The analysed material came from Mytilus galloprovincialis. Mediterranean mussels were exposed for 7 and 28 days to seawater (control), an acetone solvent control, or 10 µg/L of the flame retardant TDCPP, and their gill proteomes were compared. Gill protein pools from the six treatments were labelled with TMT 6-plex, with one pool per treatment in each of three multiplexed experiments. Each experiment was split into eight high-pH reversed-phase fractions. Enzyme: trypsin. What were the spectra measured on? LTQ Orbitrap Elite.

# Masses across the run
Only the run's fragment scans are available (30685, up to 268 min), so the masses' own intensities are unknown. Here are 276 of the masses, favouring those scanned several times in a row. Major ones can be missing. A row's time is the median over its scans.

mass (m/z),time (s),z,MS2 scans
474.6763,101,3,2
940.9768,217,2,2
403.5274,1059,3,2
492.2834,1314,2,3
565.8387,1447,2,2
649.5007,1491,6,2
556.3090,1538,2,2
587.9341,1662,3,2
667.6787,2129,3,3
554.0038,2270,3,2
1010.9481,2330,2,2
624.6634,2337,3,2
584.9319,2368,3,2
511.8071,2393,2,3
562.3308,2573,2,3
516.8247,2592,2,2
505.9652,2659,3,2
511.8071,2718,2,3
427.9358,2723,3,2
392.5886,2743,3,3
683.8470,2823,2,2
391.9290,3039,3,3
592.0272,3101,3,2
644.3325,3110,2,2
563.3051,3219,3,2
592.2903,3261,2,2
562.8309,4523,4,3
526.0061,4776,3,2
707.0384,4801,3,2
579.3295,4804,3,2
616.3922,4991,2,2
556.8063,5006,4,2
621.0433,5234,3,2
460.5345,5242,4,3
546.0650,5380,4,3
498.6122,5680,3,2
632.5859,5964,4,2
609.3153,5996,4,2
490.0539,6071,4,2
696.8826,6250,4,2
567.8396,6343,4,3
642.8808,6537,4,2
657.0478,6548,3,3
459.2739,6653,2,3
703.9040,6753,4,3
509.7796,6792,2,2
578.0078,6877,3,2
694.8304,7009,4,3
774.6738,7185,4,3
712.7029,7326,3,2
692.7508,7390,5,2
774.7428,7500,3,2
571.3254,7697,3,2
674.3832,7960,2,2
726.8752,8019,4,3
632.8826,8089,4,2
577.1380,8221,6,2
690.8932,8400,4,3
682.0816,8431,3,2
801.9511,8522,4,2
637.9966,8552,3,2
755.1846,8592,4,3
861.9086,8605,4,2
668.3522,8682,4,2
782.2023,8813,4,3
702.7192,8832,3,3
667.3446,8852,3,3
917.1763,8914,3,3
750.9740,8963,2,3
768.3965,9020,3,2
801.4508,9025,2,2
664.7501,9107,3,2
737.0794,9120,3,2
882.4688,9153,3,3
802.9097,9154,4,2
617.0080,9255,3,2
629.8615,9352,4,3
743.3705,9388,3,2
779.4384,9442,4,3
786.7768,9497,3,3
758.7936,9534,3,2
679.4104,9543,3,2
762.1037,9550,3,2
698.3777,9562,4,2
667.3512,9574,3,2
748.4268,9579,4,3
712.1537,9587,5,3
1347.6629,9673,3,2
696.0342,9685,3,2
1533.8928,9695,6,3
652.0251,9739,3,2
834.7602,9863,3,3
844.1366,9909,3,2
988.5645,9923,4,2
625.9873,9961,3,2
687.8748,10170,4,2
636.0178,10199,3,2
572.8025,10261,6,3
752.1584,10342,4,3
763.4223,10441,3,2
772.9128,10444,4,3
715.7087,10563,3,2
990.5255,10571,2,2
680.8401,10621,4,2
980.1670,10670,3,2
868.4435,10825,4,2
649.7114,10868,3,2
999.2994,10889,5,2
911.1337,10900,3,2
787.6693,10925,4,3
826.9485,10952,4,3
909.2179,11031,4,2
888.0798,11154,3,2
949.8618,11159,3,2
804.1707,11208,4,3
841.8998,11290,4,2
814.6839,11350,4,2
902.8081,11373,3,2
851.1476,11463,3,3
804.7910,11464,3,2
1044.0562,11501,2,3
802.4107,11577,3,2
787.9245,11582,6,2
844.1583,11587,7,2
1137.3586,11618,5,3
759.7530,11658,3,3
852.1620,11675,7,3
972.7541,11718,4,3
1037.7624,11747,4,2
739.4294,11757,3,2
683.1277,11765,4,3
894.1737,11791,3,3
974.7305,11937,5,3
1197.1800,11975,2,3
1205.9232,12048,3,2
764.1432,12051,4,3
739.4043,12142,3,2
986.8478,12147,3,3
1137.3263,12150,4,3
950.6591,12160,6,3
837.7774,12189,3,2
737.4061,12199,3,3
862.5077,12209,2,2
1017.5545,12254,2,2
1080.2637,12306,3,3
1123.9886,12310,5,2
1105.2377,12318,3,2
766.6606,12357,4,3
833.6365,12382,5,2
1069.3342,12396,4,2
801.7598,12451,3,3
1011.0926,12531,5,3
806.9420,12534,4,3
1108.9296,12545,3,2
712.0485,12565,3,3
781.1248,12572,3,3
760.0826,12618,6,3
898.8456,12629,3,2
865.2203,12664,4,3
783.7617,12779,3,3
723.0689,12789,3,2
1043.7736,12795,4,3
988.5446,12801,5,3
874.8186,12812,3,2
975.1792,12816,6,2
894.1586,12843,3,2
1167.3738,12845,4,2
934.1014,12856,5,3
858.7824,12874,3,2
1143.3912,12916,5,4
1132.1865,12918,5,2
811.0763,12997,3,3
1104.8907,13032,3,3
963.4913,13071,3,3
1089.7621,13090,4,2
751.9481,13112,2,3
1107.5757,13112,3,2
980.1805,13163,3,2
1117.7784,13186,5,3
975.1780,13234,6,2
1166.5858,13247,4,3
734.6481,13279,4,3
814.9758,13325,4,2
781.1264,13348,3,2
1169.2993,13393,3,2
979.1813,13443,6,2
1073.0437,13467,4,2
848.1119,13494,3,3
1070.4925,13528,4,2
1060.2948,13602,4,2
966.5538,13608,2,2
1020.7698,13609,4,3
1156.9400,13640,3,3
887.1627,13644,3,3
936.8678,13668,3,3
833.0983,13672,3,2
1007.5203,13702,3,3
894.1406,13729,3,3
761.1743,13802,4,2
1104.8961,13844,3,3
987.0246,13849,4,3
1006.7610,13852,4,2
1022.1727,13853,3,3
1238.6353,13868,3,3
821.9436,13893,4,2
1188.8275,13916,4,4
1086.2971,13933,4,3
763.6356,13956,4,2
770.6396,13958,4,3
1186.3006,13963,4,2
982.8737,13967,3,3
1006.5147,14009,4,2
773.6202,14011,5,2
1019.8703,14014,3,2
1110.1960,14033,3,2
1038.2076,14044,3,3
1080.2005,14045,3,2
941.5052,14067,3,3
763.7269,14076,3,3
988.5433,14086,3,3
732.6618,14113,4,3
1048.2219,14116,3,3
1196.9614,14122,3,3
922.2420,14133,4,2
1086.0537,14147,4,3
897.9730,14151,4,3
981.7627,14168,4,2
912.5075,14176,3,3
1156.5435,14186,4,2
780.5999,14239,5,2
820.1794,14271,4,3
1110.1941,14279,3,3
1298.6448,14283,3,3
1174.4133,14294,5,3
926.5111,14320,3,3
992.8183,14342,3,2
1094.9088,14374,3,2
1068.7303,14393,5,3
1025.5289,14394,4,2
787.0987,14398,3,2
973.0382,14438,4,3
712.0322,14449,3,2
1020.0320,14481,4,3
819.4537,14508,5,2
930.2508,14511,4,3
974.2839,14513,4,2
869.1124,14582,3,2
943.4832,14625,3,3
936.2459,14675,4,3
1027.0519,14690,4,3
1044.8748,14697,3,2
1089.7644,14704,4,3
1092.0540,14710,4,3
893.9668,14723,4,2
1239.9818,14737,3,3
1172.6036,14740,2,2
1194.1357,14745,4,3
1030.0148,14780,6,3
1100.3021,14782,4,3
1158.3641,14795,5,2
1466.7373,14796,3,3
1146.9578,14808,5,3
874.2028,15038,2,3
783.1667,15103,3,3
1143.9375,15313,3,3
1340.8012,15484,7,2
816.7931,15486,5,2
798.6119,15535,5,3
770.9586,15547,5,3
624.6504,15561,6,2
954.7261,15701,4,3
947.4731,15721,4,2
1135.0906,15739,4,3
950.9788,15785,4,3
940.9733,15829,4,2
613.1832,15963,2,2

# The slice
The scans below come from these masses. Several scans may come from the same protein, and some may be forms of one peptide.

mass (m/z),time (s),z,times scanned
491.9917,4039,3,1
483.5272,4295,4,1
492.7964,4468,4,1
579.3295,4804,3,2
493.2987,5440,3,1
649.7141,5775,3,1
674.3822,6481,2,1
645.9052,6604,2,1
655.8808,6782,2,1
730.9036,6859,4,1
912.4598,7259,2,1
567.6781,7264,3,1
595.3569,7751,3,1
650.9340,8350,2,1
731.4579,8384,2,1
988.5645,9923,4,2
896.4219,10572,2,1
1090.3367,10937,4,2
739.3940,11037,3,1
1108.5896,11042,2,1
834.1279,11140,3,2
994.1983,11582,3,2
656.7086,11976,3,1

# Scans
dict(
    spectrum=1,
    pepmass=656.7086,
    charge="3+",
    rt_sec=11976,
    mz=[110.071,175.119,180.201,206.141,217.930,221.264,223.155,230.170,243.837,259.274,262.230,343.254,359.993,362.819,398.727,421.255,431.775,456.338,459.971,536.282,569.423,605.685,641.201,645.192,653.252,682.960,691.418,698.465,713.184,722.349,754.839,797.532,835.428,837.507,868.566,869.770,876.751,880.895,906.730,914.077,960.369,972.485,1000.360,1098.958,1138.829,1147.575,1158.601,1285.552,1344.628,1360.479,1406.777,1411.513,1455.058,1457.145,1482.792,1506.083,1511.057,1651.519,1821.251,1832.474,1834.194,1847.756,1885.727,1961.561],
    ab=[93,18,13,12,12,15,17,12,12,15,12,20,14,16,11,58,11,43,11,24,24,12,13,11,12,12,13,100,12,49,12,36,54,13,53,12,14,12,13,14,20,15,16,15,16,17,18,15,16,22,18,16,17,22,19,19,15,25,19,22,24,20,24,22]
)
Suggested sequence: [+229.1629]-LILEVAQHLGEN[+0.9840]FVR
Estimated confidence: 0.99
From: ATP synthase subunit beta (MGAL_10B034457, A0A8B6H7T7)
Peaks accounted for:
ion	m/z
b4	698.465
imm H	110.071
y3	421.255
y7	835.428
b6	868.566
y6	722.349
b2	456.338
b5	797.532
y4	536.282
b3	569.423
b1	343.254
y1	175.119
y8	972.485
intact tag	230.170

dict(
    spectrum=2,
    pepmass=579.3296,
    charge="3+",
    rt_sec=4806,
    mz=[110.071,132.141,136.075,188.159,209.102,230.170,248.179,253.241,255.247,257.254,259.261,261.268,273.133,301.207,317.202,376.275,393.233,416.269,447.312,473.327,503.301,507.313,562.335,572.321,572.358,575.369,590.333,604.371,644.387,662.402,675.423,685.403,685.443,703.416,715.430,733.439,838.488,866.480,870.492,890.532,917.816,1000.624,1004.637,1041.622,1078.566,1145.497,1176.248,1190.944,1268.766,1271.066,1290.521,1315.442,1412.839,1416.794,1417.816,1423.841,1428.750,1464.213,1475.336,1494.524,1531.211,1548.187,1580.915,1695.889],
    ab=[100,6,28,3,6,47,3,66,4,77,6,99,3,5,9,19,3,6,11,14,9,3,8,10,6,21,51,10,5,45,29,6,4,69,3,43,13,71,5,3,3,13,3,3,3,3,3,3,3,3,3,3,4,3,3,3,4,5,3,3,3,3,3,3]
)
Suggested sequence: [+229.1629]-SVSSLYHASGAAK[+229.1629]
Estimated confidence: 0.99
From: Dolichyl-diphosphooligosaccharide--protein glycosyltransferase subunit 2 (MGAL_10B046486, A0A8B6DX16)
Peaks accounted for:
ion	m/z
imm H	110.071
b6	866.480
b5	703.416
b4	590.333
intact tag	230.170
y5	662.402
y6	733.439
a5	675.423
imm Y	136.075
y4	575.369
y1	376.275
a6	838.488
y2	447.312
b4-H2O	572.321
b3	503.301
b1	317.202
a4	562.335
int HA	209.102
b2	416.269
b5-H2O	685.403
y7	870.492
y5-H2O	644.387
y6-H2O	715.430

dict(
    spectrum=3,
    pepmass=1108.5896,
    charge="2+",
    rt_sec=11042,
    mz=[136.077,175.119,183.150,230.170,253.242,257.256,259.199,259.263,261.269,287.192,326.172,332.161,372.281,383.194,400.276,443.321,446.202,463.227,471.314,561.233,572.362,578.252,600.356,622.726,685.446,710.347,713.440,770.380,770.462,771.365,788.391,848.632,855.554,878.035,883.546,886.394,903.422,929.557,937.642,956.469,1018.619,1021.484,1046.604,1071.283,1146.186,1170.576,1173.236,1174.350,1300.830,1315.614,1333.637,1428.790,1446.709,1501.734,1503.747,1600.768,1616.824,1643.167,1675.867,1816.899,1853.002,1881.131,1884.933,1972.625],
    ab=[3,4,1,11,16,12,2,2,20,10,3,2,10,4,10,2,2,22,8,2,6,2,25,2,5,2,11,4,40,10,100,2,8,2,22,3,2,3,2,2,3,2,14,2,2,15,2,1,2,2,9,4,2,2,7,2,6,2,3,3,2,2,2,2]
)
Suggested sequence: [+229.1629]-GIAELGIYPAVDPLDSNSR
Estimated confidence: 0.99
From: ATP synthase subunit beta (MGAL_10B034457, A0A8B6H7T7)
Peaks accounted for:
ion	m/z
y7	788.391
b6	770.462
b4	600.356
b7	883.546
y4	463.227
y11	1170.576
b8	1046.604
b5	713.440
intact tag	230.170
y7-NH3	771.365
a2	372.281
b1	287.192
b2	400.276
y12	1333.637
a7	855.554
b3	471.314
y14	1503.747
a4	572.362
y15	1616.824
a5	685.446
int PAVD	383.194
b12	1428.790
y1	175.119
y7-H2O	770.380
int DPL	326.172
imm Y	136.077
a8	1018.619
y17	1816.899
y8-NH3	886.394
a1	259.199
y5	578.252
y4-NH3	446.202
y5-NH3	561.233
int YPA	332.161
y8	903.422
a3	443.321

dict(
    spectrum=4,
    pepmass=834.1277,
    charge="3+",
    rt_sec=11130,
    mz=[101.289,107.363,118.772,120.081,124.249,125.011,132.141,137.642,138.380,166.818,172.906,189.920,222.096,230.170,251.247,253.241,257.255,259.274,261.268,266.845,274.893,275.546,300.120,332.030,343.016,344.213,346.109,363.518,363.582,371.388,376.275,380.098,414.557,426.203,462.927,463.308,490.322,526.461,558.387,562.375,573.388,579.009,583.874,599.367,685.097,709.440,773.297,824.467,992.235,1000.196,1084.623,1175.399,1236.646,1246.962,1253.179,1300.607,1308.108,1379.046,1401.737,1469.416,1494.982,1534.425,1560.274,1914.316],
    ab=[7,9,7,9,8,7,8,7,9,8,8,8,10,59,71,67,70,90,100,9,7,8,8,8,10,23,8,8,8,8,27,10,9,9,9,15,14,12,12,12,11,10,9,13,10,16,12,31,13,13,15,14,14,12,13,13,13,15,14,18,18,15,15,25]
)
Suggested sequence: [+229.1629]-NPDK[+229.1629]WSTEFIDFVSK[+229.1629]
Estimated confidence: 0.90
From: non-specific serine/threonine protein kinase (MGAL_10B033857, A0A8B6EM96)
Peaks accounted for:
ion	m/z
intact tag	230.170
y5	824.467
y1	376.275
b1	344.213
y4	709.440
y2	463.308
y7	1084.623
y10	1401.737
y3	562.375
imm F	120.081

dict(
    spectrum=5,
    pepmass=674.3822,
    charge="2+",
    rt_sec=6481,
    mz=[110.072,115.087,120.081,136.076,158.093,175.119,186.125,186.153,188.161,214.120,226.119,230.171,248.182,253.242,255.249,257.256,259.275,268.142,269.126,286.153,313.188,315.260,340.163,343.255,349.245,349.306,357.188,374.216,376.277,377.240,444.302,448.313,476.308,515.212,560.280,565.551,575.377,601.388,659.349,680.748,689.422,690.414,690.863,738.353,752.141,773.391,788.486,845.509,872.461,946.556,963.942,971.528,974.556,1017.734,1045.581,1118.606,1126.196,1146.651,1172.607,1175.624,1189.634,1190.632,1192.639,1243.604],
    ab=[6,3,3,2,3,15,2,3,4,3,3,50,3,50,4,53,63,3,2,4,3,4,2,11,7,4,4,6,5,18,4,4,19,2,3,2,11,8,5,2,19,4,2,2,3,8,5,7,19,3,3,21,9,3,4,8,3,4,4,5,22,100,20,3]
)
Suggested sequence: [+229.1629]-FVVNVGEAQR
Estimated confidence: 0.99
From: Contactin associated protein-like 2 (MGAL_10B056265, A0A8B6CA87)
Peaks accounted for:
ion	m/z
intact tag	230.171
y9	971.528
b4	689.422
y8	872.461
b2	476.308
b1	377.240
y1	175.119
b3	575.377
b7	974.556
y7	773.391
a1	349.245
b6	845.509
y3	374.216
b5	788.486
y6	659.349
y3-NH3	357.188
y2-NH3	286.153
a2	448.313
imm F	120.081
a7	946.556
int VVN	313.188
y5	560.280
y1-NH3	158.093

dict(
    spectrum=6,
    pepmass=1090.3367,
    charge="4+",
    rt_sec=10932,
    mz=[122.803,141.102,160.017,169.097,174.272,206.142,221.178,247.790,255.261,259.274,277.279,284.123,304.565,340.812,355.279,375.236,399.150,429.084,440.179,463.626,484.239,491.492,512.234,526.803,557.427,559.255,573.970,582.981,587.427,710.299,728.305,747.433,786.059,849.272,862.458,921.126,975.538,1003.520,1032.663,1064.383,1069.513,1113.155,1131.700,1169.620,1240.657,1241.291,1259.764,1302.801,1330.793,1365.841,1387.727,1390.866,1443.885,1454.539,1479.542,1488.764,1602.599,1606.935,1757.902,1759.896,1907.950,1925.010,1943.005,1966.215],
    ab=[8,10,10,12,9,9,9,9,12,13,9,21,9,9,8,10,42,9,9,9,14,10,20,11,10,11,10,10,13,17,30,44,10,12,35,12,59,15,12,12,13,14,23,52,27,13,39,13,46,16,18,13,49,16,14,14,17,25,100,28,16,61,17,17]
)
Suggested sequence: [+229.1629]-K[+229.1629]GSITSVQAIYVPADDLTDPAPATTFAH[+57.0215]LDATTVLSR
Estimated confidence: 0.40
Other contenders: something unlisted 0.60
From: ATP synthase subunit beta (MGAL_10B034457, A0A8B6H7T7), if the peptide is right
Peaks accounted for:
ion	m/z
y16	1757.902
y9	975.538
y10	1169.620
b10	1443.885
b9	1330.793
y7	747.433
int PADD	399.150
b8	1259.764
y8	862.458
y11	1240.657
b11	1606.935
b7	1131.700
int PAD	284.123
int PADDL	512.234
y12	1387.727
b33²⁺	1943.005
y13	1488.764
b1	587.427
a9	1302.801
int PA	169.097
y3	375.236
int PA-CO	141.102

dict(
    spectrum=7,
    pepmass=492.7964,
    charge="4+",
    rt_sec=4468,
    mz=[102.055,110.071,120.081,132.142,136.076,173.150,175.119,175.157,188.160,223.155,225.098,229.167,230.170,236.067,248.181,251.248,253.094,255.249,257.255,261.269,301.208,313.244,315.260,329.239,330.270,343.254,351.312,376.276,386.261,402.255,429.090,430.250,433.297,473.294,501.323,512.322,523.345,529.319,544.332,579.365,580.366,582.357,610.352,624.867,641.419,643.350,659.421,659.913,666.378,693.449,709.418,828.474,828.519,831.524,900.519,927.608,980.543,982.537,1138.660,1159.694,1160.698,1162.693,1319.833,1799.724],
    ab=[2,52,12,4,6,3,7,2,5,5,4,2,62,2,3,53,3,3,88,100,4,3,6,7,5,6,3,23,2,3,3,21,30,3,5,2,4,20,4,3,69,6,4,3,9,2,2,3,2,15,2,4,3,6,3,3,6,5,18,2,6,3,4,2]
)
Suggested sequence: no reliable match

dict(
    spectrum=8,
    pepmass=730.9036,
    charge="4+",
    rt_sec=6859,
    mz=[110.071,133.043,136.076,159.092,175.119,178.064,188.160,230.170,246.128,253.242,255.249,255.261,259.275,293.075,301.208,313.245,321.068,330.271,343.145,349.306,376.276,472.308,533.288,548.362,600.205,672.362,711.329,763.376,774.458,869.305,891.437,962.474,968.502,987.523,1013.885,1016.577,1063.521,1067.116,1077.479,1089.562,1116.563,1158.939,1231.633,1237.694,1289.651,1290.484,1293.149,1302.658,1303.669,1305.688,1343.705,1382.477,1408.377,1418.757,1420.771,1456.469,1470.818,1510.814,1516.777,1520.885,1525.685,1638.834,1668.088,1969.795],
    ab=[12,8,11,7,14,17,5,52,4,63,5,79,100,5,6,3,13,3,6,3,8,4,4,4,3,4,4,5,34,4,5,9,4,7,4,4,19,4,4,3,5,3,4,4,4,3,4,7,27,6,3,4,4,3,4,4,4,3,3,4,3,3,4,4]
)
Suggested sequence: [+229.1629]-AWQGK[+229.1629]DENIK[+229.1629]TAQTELMNR
Estimated confidence: 0.90
From: Fructose-bisphosphate aldolase (MGAL_10B028849, A0A8B6BVI8)
Peaks accounted for:
ion	m/z
intact tag	230.170
y9	1063.521
y1	175.119
y8	962.474
imm W	159.092
b1	301.208
y7	891.437
y6	763.376
y4	533.288
y10	1420.771
b4	672.362

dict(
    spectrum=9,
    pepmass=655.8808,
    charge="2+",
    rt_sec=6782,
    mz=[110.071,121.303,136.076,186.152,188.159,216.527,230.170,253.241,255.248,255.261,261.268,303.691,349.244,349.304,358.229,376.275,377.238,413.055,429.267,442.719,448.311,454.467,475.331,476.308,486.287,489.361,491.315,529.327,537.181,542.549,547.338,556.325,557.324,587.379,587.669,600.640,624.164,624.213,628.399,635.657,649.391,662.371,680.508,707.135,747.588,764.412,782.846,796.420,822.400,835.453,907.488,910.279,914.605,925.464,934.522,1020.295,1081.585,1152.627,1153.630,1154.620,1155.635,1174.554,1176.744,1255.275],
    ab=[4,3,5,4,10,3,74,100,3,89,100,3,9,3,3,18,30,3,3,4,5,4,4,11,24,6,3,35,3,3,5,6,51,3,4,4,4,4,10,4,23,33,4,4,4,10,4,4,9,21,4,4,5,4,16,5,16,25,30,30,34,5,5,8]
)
Suggested sequence: [+229.1629]-FVADC[+57.0215]IK[+229.1629]
Estimated confidence: 0.99
From: Mitochondria-eating protein (MGAL_10B062570, A0A8B6BF25)
Peaks accounted for:
ion	m/z
intact tag	230.170
b3-H2O	529.327
b4	662.371
b1	377.238
y3	649.391
y5	835.453
y1	376.275
y6	934.522
b2	476.308
y4	764.412
b5	822.400
a1	349.244
y2	489.361
a2	448.311
b3	547.338

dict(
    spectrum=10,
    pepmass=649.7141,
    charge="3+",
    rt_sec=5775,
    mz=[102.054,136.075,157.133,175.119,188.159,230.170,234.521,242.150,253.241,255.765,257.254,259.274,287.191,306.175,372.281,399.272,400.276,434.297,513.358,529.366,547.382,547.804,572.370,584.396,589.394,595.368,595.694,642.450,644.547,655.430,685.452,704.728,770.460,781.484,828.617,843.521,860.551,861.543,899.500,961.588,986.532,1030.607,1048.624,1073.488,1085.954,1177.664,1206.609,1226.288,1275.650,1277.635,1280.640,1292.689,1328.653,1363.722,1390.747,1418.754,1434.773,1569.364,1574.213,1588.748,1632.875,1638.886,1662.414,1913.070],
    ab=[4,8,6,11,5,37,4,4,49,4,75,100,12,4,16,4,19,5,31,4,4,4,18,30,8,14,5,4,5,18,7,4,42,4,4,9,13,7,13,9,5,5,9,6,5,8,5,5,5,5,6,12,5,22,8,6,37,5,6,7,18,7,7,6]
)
Suggested sequence: no peptide assigned

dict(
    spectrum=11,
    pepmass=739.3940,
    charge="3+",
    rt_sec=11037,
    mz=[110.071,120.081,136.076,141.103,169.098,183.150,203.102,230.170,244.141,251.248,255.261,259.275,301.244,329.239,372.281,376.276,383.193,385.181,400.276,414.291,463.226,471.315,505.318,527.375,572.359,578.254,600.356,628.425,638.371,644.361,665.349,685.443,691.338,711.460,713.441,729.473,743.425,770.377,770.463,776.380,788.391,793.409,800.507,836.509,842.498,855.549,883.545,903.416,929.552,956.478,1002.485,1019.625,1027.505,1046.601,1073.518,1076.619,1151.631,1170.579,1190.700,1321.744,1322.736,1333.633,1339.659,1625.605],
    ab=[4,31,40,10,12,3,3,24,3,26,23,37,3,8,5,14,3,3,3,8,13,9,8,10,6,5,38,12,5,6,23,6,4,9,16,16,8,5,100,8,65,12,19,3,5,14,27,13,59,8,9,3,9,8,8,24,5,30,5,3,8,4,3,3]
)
The same neutral mass as scan 3, in a different charge state and at about the same time. The peaks in common include that scan's b7, b8, y4, y5, y7, y8, y11 and y12.
Suggested sequence: [+229.1629]-GIAELGIYPAVDPLDSNSR
Estimated confidence: 0.99
From: ATP synthase subunit beta (MGAL_10B034457, A0A8B6H7T7)
Peaks accounted for:
ion	m/z
b6	770.463
y7	788.391
imm Y	136.076
b4	600.356
y11	1170.579
b7	883.545
intact tag	230.170
b5	713.441
a7	855.549
y8	903.416
y4	463.226
int PA	169.098
int PA-CO	141.103
b3	471.315
y9	1002.485
b8	1046.601
y10	1073.518
a5	685.443
a4	572.359
a2	372.281
y7-H2O	770.377
y5	578.254
y12	1333.633
y6	691.338
b2	400.276
y2-H2O	244.141
int PAVD	383.193

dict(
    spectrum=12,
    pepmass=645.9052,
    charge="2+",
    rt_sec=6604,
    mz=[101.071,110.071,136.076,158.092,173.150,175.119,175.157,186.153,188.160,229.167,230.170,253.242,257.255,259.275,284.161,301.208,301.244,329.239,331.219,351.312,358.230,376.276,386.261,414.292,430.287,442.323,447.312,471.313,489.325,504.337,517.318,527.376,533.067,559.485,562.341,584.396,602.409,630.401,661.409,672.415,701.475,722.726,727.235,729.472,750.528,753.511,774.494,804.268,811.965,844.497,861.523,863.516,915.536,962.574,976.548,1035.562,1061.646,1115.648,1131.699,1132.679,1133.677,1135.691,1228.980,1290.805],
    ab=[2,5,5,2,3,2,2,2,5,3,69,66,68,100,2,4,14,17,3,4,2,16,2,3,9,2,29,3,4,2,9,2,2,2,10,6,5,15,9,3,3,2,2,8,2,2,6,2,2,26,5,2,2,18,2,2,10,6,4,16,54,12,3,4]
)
Suggested sequence: [+229.1629]-VTSLVDAK[+229.1629]
Estimated confidence: 0.99
From: Dolichyl-diphosphooligosaccharide--protein glycosyltransferase subunit 2 (MGAL_10B046486, A0A8B6DX16)
Peaks accounted for:
ion	m/z
intact tag	230.170
y2	447.312
b6	844.497
y7	962.574
b1	329.239
y1	376.276
b4	630.401
a1	301.244
y3	562.341
b3	517.318
y4	661.409
b2	430.287
b5	729.472
y5	774.494
y6	861.523
a4	602.409
precursor	1290.805
a3	489.325
a5	701.475
b7	915.536

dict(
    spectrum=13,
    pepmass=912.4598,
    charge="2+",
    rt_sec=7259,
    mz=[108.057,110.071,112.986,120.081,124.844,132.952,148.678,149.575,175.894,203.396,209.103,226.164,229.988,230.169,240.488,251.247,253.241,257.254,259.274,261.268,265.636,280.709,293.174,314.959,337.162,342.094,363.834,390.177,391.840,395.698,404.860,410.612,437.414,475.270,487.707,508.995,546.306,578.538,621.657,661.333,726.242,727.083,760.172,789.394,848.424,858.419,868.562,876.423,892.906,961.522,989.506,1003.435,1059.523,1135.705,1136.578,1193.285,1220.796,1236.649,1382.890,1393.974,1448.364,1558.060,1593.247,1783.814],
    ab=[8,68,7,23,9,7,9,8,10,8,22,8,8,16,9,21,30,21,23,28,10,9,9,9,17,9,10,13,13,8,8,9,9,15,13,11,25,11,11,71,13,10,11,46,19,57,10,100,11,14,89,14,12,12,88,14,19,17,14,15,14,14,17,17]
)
Suggested sequence: [+229.1629]-SSAADQSLFVAQHAY
Estimated confidence: 0.99
From: Fructose-bisphosphate aldolase (MGAL_10B028849, A0A8B6BVI8)
Peaks accounted for:
ion	m/z
b7	876.423
b8	989.506
b9	1136.578
b5	661.333
imm H	110.071
b7-H2O	858.419
b6	789.394
b4	546.306
imm F	120.081
int HA	209.103
a7	848.424
int AQH	337.162
intact tag	230.169
b3	475.270
y3	390.177

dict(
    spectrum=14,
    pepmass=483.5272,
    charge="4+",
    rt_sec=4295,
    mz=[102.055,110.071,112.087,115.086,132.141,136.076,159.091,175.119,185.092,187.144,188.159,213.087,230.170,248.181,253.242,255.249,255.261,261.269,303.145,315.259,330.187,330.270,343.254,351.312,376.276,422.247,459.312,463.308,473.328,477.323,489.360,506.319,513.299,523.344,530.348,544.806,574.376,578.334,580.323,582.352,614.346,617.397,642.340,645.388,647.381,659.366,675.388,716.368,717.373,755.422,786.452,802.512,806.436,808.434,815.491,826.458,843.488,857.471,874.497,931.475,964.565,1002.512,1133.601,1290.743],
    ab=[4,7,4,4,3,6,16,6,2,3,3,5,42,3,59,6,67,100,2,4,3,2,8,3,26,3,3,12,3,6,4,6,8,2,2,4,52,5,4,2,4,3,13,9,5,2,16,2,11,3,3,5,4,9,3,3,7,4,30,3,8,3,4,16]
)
Suggested sequence: [+229.1629]-RSGELAWARPDSK[+229.1629]
Estimated confidence: 0.99
From: S-adenosylmethionine synthase (MGAL_10B001377, A0A8B6BFG4)
Peaks accounted for:
ion	m/z
intact tag	230.170
y1	376.276
y4	675.388
imm W	159.091
b4-NH3	642.340
y2	463.308
b3-NH3	513.299
b6	843.488
y3	578.334
imm E	102.055
y8²⁺	580.323
y7²⁺	544.806
imm R-NH3	112.087
b5-NH3	755.422
a6	815.491
b6²⁺	422.247
b6-NH3	826.458
b4²⁺	330.187
b4	659.366

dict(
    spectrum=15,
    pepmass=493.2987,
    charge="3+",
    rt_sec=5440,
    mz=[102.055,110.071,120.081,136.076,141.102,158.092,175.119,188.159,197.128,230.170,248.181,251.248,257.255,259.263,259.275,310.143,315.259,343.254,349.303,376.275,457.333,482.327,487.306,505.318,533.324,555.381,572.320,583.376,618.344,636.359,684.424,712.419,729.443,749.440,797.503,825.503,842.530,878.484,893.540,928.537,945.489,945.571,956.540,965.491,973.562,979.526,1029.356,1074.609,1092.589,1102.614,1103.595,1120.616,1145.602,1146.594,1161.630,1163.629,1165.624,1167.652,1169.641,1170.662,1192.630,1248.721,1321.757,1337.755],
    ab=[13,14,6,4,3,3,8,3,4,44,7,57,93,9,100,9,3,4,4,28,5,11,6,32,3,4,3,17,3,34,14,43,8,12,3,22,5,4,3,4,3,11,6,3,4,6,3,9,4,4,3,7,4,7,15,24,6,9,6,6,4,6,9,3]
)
Suggested sequence: [+229.1629]-LRTELMEK[+229.1629]
Estimated confidence: 0.99
From: S-adenosylmethionine synthase (MGAL_10B001377, A0A8B6BFG4)
Peaks accounted for:
ion	m/z
intact tag	230.170
b4-NH3	712.419
y3	636.359
y2	505.318
y1	376.275
b5-NH3	825.503
b3-NH3	583.376
imm E	102.055
y4	749.440
b2-NH3	482.327
a6	945.571
b4	729.443
y2-H2O	487.306
y6	979.526
b6-NH3	956.540
b5	842.530
b1	343.254
y5	878.484
b7	1102.614
b6	973.562
y3-H2O	618.344
a1	315.259

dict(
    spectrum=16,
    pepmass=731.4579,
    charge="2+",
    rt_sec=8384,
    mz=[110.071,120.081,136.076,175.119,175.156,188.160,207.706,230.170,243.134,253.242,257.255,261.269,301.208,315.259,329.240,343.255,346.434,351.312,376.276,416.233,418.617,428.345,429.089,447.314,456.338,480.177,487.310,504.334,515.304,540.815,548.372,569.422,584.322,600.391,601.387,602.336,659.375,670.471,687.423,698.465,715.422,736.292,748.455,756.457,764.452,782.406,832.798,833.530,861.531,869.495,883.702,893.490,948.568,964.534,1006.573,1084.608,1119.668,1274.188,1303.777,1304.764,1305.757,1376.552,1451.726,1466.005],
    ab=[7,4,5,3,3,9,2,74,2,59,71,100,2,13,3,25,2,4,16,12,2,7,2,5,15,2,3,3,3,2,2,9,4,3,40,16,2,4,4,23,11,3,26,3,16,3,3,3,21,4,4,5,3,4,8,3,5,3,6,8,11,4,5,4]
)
Suggested sequence: [+229.1629]-LILEYPQK[+229.1629]
Estimated confidence: 0.99
From: Stalled ribosome sensor GCN1-like N-terminal domain-containing protein (MGAL_10B058950, A0A8B6DES8)
Peaks accounted for:
ion	m/z
intact tag	230.170
y3	601.387
b1	343.255
b4	698.465
b5	861.531
y1	376.276
y4	764.452
b2	456.338
a1	315.259
b3	569.422
y6	1006.573
a2	428.345
y7	1119.668
y5	893.490
imm Y	136.076
a4	670.471
a5	833.530
y2	504.334
y2-NH3	487.310
Apparently also in the isolation window: [+229.1629]-ADVSLPGFAK[+229.1629] [z=2] - b2 416.233, y2 447.314, b3 515.304, b4 602.336, b5 715.422, y5 748.455, b7 869.495, y7 948.568

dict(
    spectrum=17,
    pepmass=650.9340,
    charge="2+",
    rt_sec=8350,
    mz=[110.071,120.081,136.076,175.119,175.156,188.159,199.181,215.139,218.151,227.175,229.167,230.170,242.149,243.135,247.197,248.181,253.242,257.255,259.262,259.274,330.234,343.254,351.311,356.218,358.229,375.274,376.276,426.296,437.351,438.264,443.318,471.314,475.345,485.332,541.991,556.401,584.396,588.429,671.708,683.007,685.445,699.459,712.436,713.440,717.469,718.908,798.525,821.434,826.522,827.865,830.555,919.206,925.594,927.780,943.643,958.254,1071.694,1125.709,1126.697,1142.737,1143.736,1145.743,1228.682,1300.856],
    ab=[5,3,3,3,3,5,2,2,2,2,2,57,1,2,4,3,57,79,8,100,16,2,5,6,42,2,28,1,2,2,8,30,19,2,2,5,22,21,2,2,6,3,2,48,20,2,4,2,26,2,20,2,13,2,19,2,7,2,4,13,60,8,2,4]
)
Suggested sequence: [+229.1629]-QLLEIVK[+229.1629]
Estimated confidence: 0.98
From: S-adenosylmethionine synthase (MGAL_10B001377, A0A8B6BFG4)
Peaks accounted for:
ion	m/z
intact tag	230.170
b4	713.440
b1	358.229
b2	471.314
y1	376.276
b5	826.522
b3	584.396
y3	588.429
y5	830.555
y4	717.469
y2	475.345
y6	943.643
a1	330.234
b6	925.594
a2	443.318
a4	685.445
int LLE	356.218
a3	556.401
precursor	1300.856
a5	798.525
y4-H2O	699.459
int LE-CO	215.139
int LL	227.175
int LL-CO	199.181
int LE	243.135

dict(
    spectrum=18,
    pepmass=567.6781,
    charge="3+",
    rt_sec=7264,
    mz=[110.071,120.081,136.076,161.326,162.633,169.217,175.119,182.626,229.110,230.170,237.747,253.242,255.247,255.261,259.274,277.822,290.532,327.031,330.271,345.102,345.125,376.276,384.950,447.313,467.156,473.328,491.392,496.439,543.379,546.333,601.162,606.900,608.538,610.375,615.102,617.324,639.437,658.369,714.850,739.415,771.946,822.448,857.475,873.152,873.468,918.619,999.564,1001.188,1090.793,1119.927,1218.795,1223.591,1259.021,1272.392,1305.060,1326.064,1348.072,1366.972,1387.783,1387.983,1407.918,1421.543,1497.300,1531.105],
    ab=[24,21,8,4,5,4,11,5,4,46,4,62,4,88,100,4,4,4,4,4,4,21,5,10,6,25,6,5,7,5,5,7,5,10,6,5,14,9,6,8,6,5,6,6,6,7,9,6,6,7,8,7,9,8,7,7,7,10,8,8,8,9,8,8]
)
Suggested sequence: [+229.1629]-K[+229.1629]DLFEYAK[+229.1629]
Estimated confidence: 0.90
From: Argininosuccinate synthase (MGAL_10B048083, A0A8B6HSX4)
Peaks accounted for:
ion	m/z
intact tag	230.170
y1	376.276
imm F	120.081
y2	447.313
y3	610.375
y6	999.564
imm Y	136.076
y4	739.415
b5²⁺	546.333

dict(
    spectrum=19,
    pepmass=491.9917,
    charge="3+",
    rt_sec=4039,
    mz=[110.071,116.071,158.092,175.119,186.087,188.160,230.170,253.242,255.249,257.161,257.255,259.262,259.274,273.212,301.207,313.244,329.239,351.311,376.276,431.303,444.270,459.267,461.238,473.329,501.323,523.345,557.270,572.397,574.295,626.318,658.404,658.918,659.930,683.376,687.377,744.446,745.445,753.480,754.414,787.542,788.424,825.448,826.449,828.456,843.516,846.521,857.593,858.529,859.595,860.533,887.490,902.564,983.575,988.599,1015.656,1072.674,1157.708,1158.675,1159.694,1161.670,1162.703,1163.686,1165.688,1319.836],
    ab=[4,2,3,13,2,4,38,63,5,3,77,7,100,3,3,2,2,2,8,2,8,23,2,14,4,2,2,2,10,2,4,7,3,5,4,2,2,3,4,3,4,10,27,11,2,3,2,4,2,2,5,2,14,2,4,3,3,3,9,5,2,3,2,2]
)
Suggested sequence: [+229.1629]-VSK[+229.1629]EVPK[+229.1629]
Estimated confidence: 0.90
From: Large ribosomal subunit protein uL18 (MGAL_10B016514, A0A8B6GGN9)
Peaks accounted for:
ion	m/z
intact tag	230.170
y2	473.329
y1	376.276
b5²⁺	501.323
b1	329.239
b4	902.564
y3	572.397

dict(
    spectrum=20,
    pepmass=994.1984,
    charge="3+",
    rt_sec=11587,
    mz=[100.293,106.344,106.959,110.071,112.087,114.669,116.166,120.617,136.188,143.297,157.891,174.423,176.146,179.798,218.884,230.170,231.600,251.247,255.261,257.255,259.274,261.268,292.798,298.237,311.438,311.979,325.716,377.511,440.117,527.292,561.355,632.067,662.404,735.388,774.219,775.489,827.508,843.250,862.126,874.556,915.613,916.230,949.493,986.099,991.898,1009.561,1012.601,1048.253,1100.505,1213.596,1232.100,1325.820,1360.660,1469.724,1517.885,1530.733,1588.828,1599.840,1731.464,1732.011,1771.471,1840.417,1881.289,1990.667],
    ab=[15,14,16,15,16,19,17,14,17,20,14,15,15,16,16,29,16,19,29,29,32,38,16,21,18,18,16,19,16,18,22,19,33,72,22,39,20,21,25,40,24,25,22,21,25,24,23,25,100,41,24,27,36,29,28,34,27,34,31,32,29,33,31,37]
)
Suggested sequence: [+229.1629]-NIYDYSDLFAVDPVAGHVLTNAK[+229.1629]
Estimated confidence: 0.90
From: cellulase (MGAL_10B058072, A0A8B6CAT4)
Peaks accounted for:
ion	m/z
b7	1100.505
b4	735.388
b8	1213.596
y6	874.556
y5	775.489
b9	1360.660
y4	662.404
intact tag	230.170
y3	561.355
imm H	110.071

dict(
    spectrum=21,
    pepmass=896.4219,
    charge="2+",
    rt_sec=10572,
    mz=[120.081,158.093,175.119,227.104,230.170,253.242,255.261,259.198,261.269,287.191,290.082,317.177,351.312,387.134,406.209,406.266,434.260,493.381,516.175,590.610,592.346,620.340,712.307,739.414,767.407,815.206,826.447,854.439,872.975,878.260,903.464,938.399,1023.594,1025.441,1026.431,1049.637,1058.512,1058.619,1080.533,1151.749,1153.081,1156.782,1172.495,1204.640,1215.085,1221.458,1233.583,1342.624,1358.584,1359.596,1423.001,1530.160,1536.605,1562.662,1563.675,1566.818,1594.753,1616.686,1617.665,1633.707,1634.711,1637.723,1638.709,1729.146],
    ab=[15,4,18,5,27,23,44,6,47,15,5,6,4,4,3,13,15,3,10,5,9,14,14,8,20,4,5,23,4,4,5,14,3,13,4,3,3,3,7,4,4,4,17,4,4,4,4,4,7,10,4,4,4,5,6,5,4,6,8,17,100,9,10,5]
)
Suggested sequence: [+229.1629]-GFWFSPEC[+57.0215]EFTR
Estimated confidence: 0.99
From: Argininosuccinate synthase (MGAL_10B048083, A0A8B6HSX4)
Peaks accounted for:
ion	m/z
intact tag	230.170
b5	854.439
b4	767.407
y1	175.119
y9	1172.495
imm F	120.081
b2	434.260
b1	287.191
y5	712.307
b3	620.340
y7	938.399
y8	1025.441
a2	406.266
int PEC[+57.0215]E	516.175
y10 iso1	1359.596
a3	592.346
a4	739.414
b7	1080.533
y10	1358.584
a1	259.198
a5	826.447
y1-NH3	158.093
int PEC[+57.0215]	387.134
y3-NH3	406.209

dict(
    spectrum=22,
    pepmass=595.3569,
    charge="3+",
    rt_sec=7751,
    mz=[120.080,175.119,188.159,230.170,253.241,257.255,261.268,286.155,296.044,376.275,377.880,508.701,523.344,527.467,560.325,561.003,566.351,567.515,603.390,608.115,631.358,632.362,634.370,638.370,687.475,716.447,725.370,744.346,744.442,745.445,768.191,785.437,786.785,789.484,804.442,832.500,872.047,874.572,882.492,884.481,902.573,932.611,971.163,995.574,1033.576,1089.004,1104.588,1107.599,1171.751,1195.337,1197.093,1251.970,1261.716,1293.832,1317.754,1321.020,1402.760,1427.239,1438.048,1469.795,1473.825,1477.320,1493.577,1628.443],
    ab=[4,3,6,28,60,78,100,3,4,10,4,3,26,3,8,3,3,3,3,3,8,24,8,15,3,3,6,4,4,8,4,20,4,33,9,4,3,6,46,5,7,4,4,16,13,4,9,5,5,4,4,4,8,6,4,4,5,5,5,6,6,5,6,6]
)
Suggested sequence: [+229.1629]-SK[+229.1629]DIPFDFK[+229.1629]
Estimated confidence: 0.99
From: Anaphase-promoting complex subunit 4-like WD40 domain-containing protein (MGAL_10B028271, A0A8B6BXY5)
Peaks accounted for:
ion	m/z
y5	882.492
b3	789.484
intact tag	230.170
y2	523.344
y4	785.437
y6	995.574
y3	638.370
y1	376.275
b7	1261.716
b7²⁺	631.358
b4	902.573
a4	874.572
imm F	120.080

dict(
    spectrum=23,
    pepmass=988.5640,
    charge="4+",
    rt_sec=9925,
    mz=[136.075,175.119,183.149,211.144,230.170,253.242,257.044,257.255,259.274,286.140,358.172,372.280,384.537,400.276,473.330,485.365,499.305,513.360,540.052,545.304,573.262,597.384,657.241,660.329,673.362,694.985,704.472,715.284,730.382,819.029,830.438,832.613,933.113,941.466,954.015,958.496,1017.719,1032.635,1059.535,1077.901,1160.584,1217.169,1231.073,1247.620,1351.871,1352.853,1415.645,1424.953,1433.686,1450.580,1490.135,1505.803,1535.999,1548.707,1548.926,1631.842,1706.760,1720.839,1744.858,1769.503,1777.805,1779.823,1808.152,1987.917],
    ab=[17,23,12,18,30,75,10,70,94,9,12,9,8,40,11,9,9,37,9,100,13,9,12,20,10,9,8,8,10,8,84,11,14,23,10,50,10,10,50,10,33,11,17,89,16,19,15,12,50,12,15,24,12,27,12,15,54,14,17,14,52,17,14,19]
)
Suggested sequence: [+229.1629]-GIIPGIK[+229.1629]VDK[+229.1629]GVVPLAGTDGESTTQGLDGLAER
Estimated confidence: 0.99
From: a variant or close relative of Fructose-bisphosphate aldolase (MGAL_10B028849, A0A8B6BVI8)
Peaks accounted for:
ion	m/z
y5	545.304
y12	1247.620
y8	830.438
y17	1706.760
y18	1777.805
y9	958.496
y14	1433.686
y10	1059.535
b2	400.276
b3	513.360
y11	1160.584
intact tag	230.170
y15	1548.707
y1	175.119
y9-NH3	941.466
y6	660.329
int IP	211.144
b9	1351.871
b12²⁺	933.113
int IP-CO	183.149
y3-NH3	358.172
a3	485.365
int GLD	286.140
a2	372.280

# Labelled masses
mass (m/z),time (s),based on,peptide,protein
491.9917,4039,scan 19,[+229.1629]-VSK[+229.1629]EVPK[+229.1629],Large ribosomal subunit protein uL18 (A0A8B6GGN9)
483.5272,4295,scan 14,[+229.1629]-RSGELAWARPDSK[+229.1629],S-adenosylmethionine synthase (A0A8B6BFG4)
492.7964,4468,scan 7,not assigned,-
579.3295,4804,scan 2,[+229.1629]-SVSSLYHASGAAK[+229.1629],Dolichyl-diphosphooligosaccharide--protein glycosyltransferase subunit 2 (A0A8B6DX16)
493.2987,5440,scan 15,[+229.1629]-LRTELMEK[+229.1629],S-adenosylmethionine synthase (A0A8B6BFG4)
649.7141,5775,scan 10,not assigned,-
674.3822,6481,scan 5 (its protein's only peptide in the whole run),[+229.1629]-FVVNVGEAQR,Contactin associated protein-like 2 (A0A8B6CA87) (rests on one peptide)
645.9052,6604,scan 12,[+229.1629]-VTSLVDAK[+229.1629],Dolichyl-diphosphooligosaccharide--protein glycosyltransferase subunit 2 (A0A8B6DX16)
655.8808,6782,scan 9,[+229.1629]-FVADC[+57.0215]IK[+229.1629],Mitochondria-eating protein (A0A8B6BF25)
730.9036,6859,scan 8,[+229.1629]-AWQGK[+229.1629]DENIK[+229.1629]TAQTELMNR,Fructose-bisphosphate aldolase (A0A8B6BVI8)
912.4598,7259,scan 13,[+229.1629]-SSAADQSLFVAQHAY,Fructose-bisphosphate aldolase (A0A8B6BVI8)
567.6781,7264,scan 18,[+229.1629]-K[+229.1629]DLFEYAK[+229.1629],Argininosuccinate synthase (A0A8B6HSX4)
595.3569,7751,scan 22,[+229.1629]-SK[+229.1629]DIPFDFK[+229.1629],Anaphase-promoting complex subunit 4-like WD40 domain-containing protein (A0A8B6BXY5)
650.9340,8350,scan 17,[+229.1629]-QLLEIVK[+229.1629],S-adenosylmethionine synthase (A0A8B6BFG4)
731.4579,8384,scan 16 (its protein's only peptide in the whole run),[+229.1629]-LILEYPQK[+229.1629],Stalled ribosome sensor GCN1-like N-terminal domain-containing protein (A0A8B6DES8) (rests on one peptide)
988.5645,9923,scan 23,[+229.1629]-GIIPGIK[+229.1629]VDK[+229.1629]GVVPLAGTDGESTTQGLDGLAER,a variant or close relative of Fructose-bisphosphate aldolase (A0A8B6BVI8)
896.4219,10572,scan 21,[+229.1629]-GFWFSPEC[+57.0215]EFTR,Argininosuccinate synthase (A0A8B6HSX4)
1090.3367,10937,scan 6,[+229.1629]-K[+229.1629]GSITSVQAIYVPADDLTDPAPATTFAH[+57.0215]LDATTVLSR (only a guess),"ATP synthase subunit beta (A0A8B6H7T7), if the peptide is right"
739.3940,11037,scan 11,[+229.1629]-GIAELGIYPAVDPLDSNSR,ATP synthase subunit beta (A0A8B6H7T7)
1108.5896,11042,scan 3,[+229.1629]-GIAELGIYPAVDPLDSNSR,ATP synthase subunit beta (A0A8B6H7T7)
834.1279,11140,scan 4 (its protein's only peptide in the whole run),[+229.1629]-NPDK[+229.1629]WSTEFIDFVSK[+229.1629],non-specific serine/threonine protein kinase (A0A8B6EM96) (rests on one peptide)
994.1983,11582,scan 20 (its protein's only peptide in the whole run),[+229.1629]-NIYDYSDLFAVDPVAGHVLTNAK[+229.1629],cellulase (A0A8B6CAT4) (rests on one peptide)
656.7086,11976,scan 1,[+229.1629]-LILEVAQHLGEN[+0.9840]FVR,ATP synthase subunit beta (A0A8B6H7T7)

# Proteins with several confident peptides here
- Scans 1, 3 and 11: 2 peptides of ATP synthase subunit beta (MGAL_10B034457, A0A8B6H7T7). These scans cover residues 121-135 and 414-432 of its 554 residues. Scan 6 may belong here too.
- Scans 2 and 12: 2 peptides of Dolichyl-diphosphooligosaccharide--protein glycosyltransferase subunit 2 (MGAL_10B046486, A0A8B6DX16). These scans cover residues 74-94 of its 652 residues.
- Scans 8, 13 and 23: 3 peptides of Fructose-bisphosphate aldolase (MGAL_10B028849, A0A8B6BVI8) or of its close relatives.
- Scans 14, 15 and 17: 3 peptides of S-adenosylmethionine synthase (MGAL_10B001377, A0A8B6BFG4). These scans cover residues 185-197, 234-241 and 360-366 of its 411 residues.
- Scans 18 and 21: 2 peptides of Argininosuccinate synthase (MGAL_10B048083, A0A8B6HSX4). These scans cover residues 159-166 and 325-336 of its 412 residues.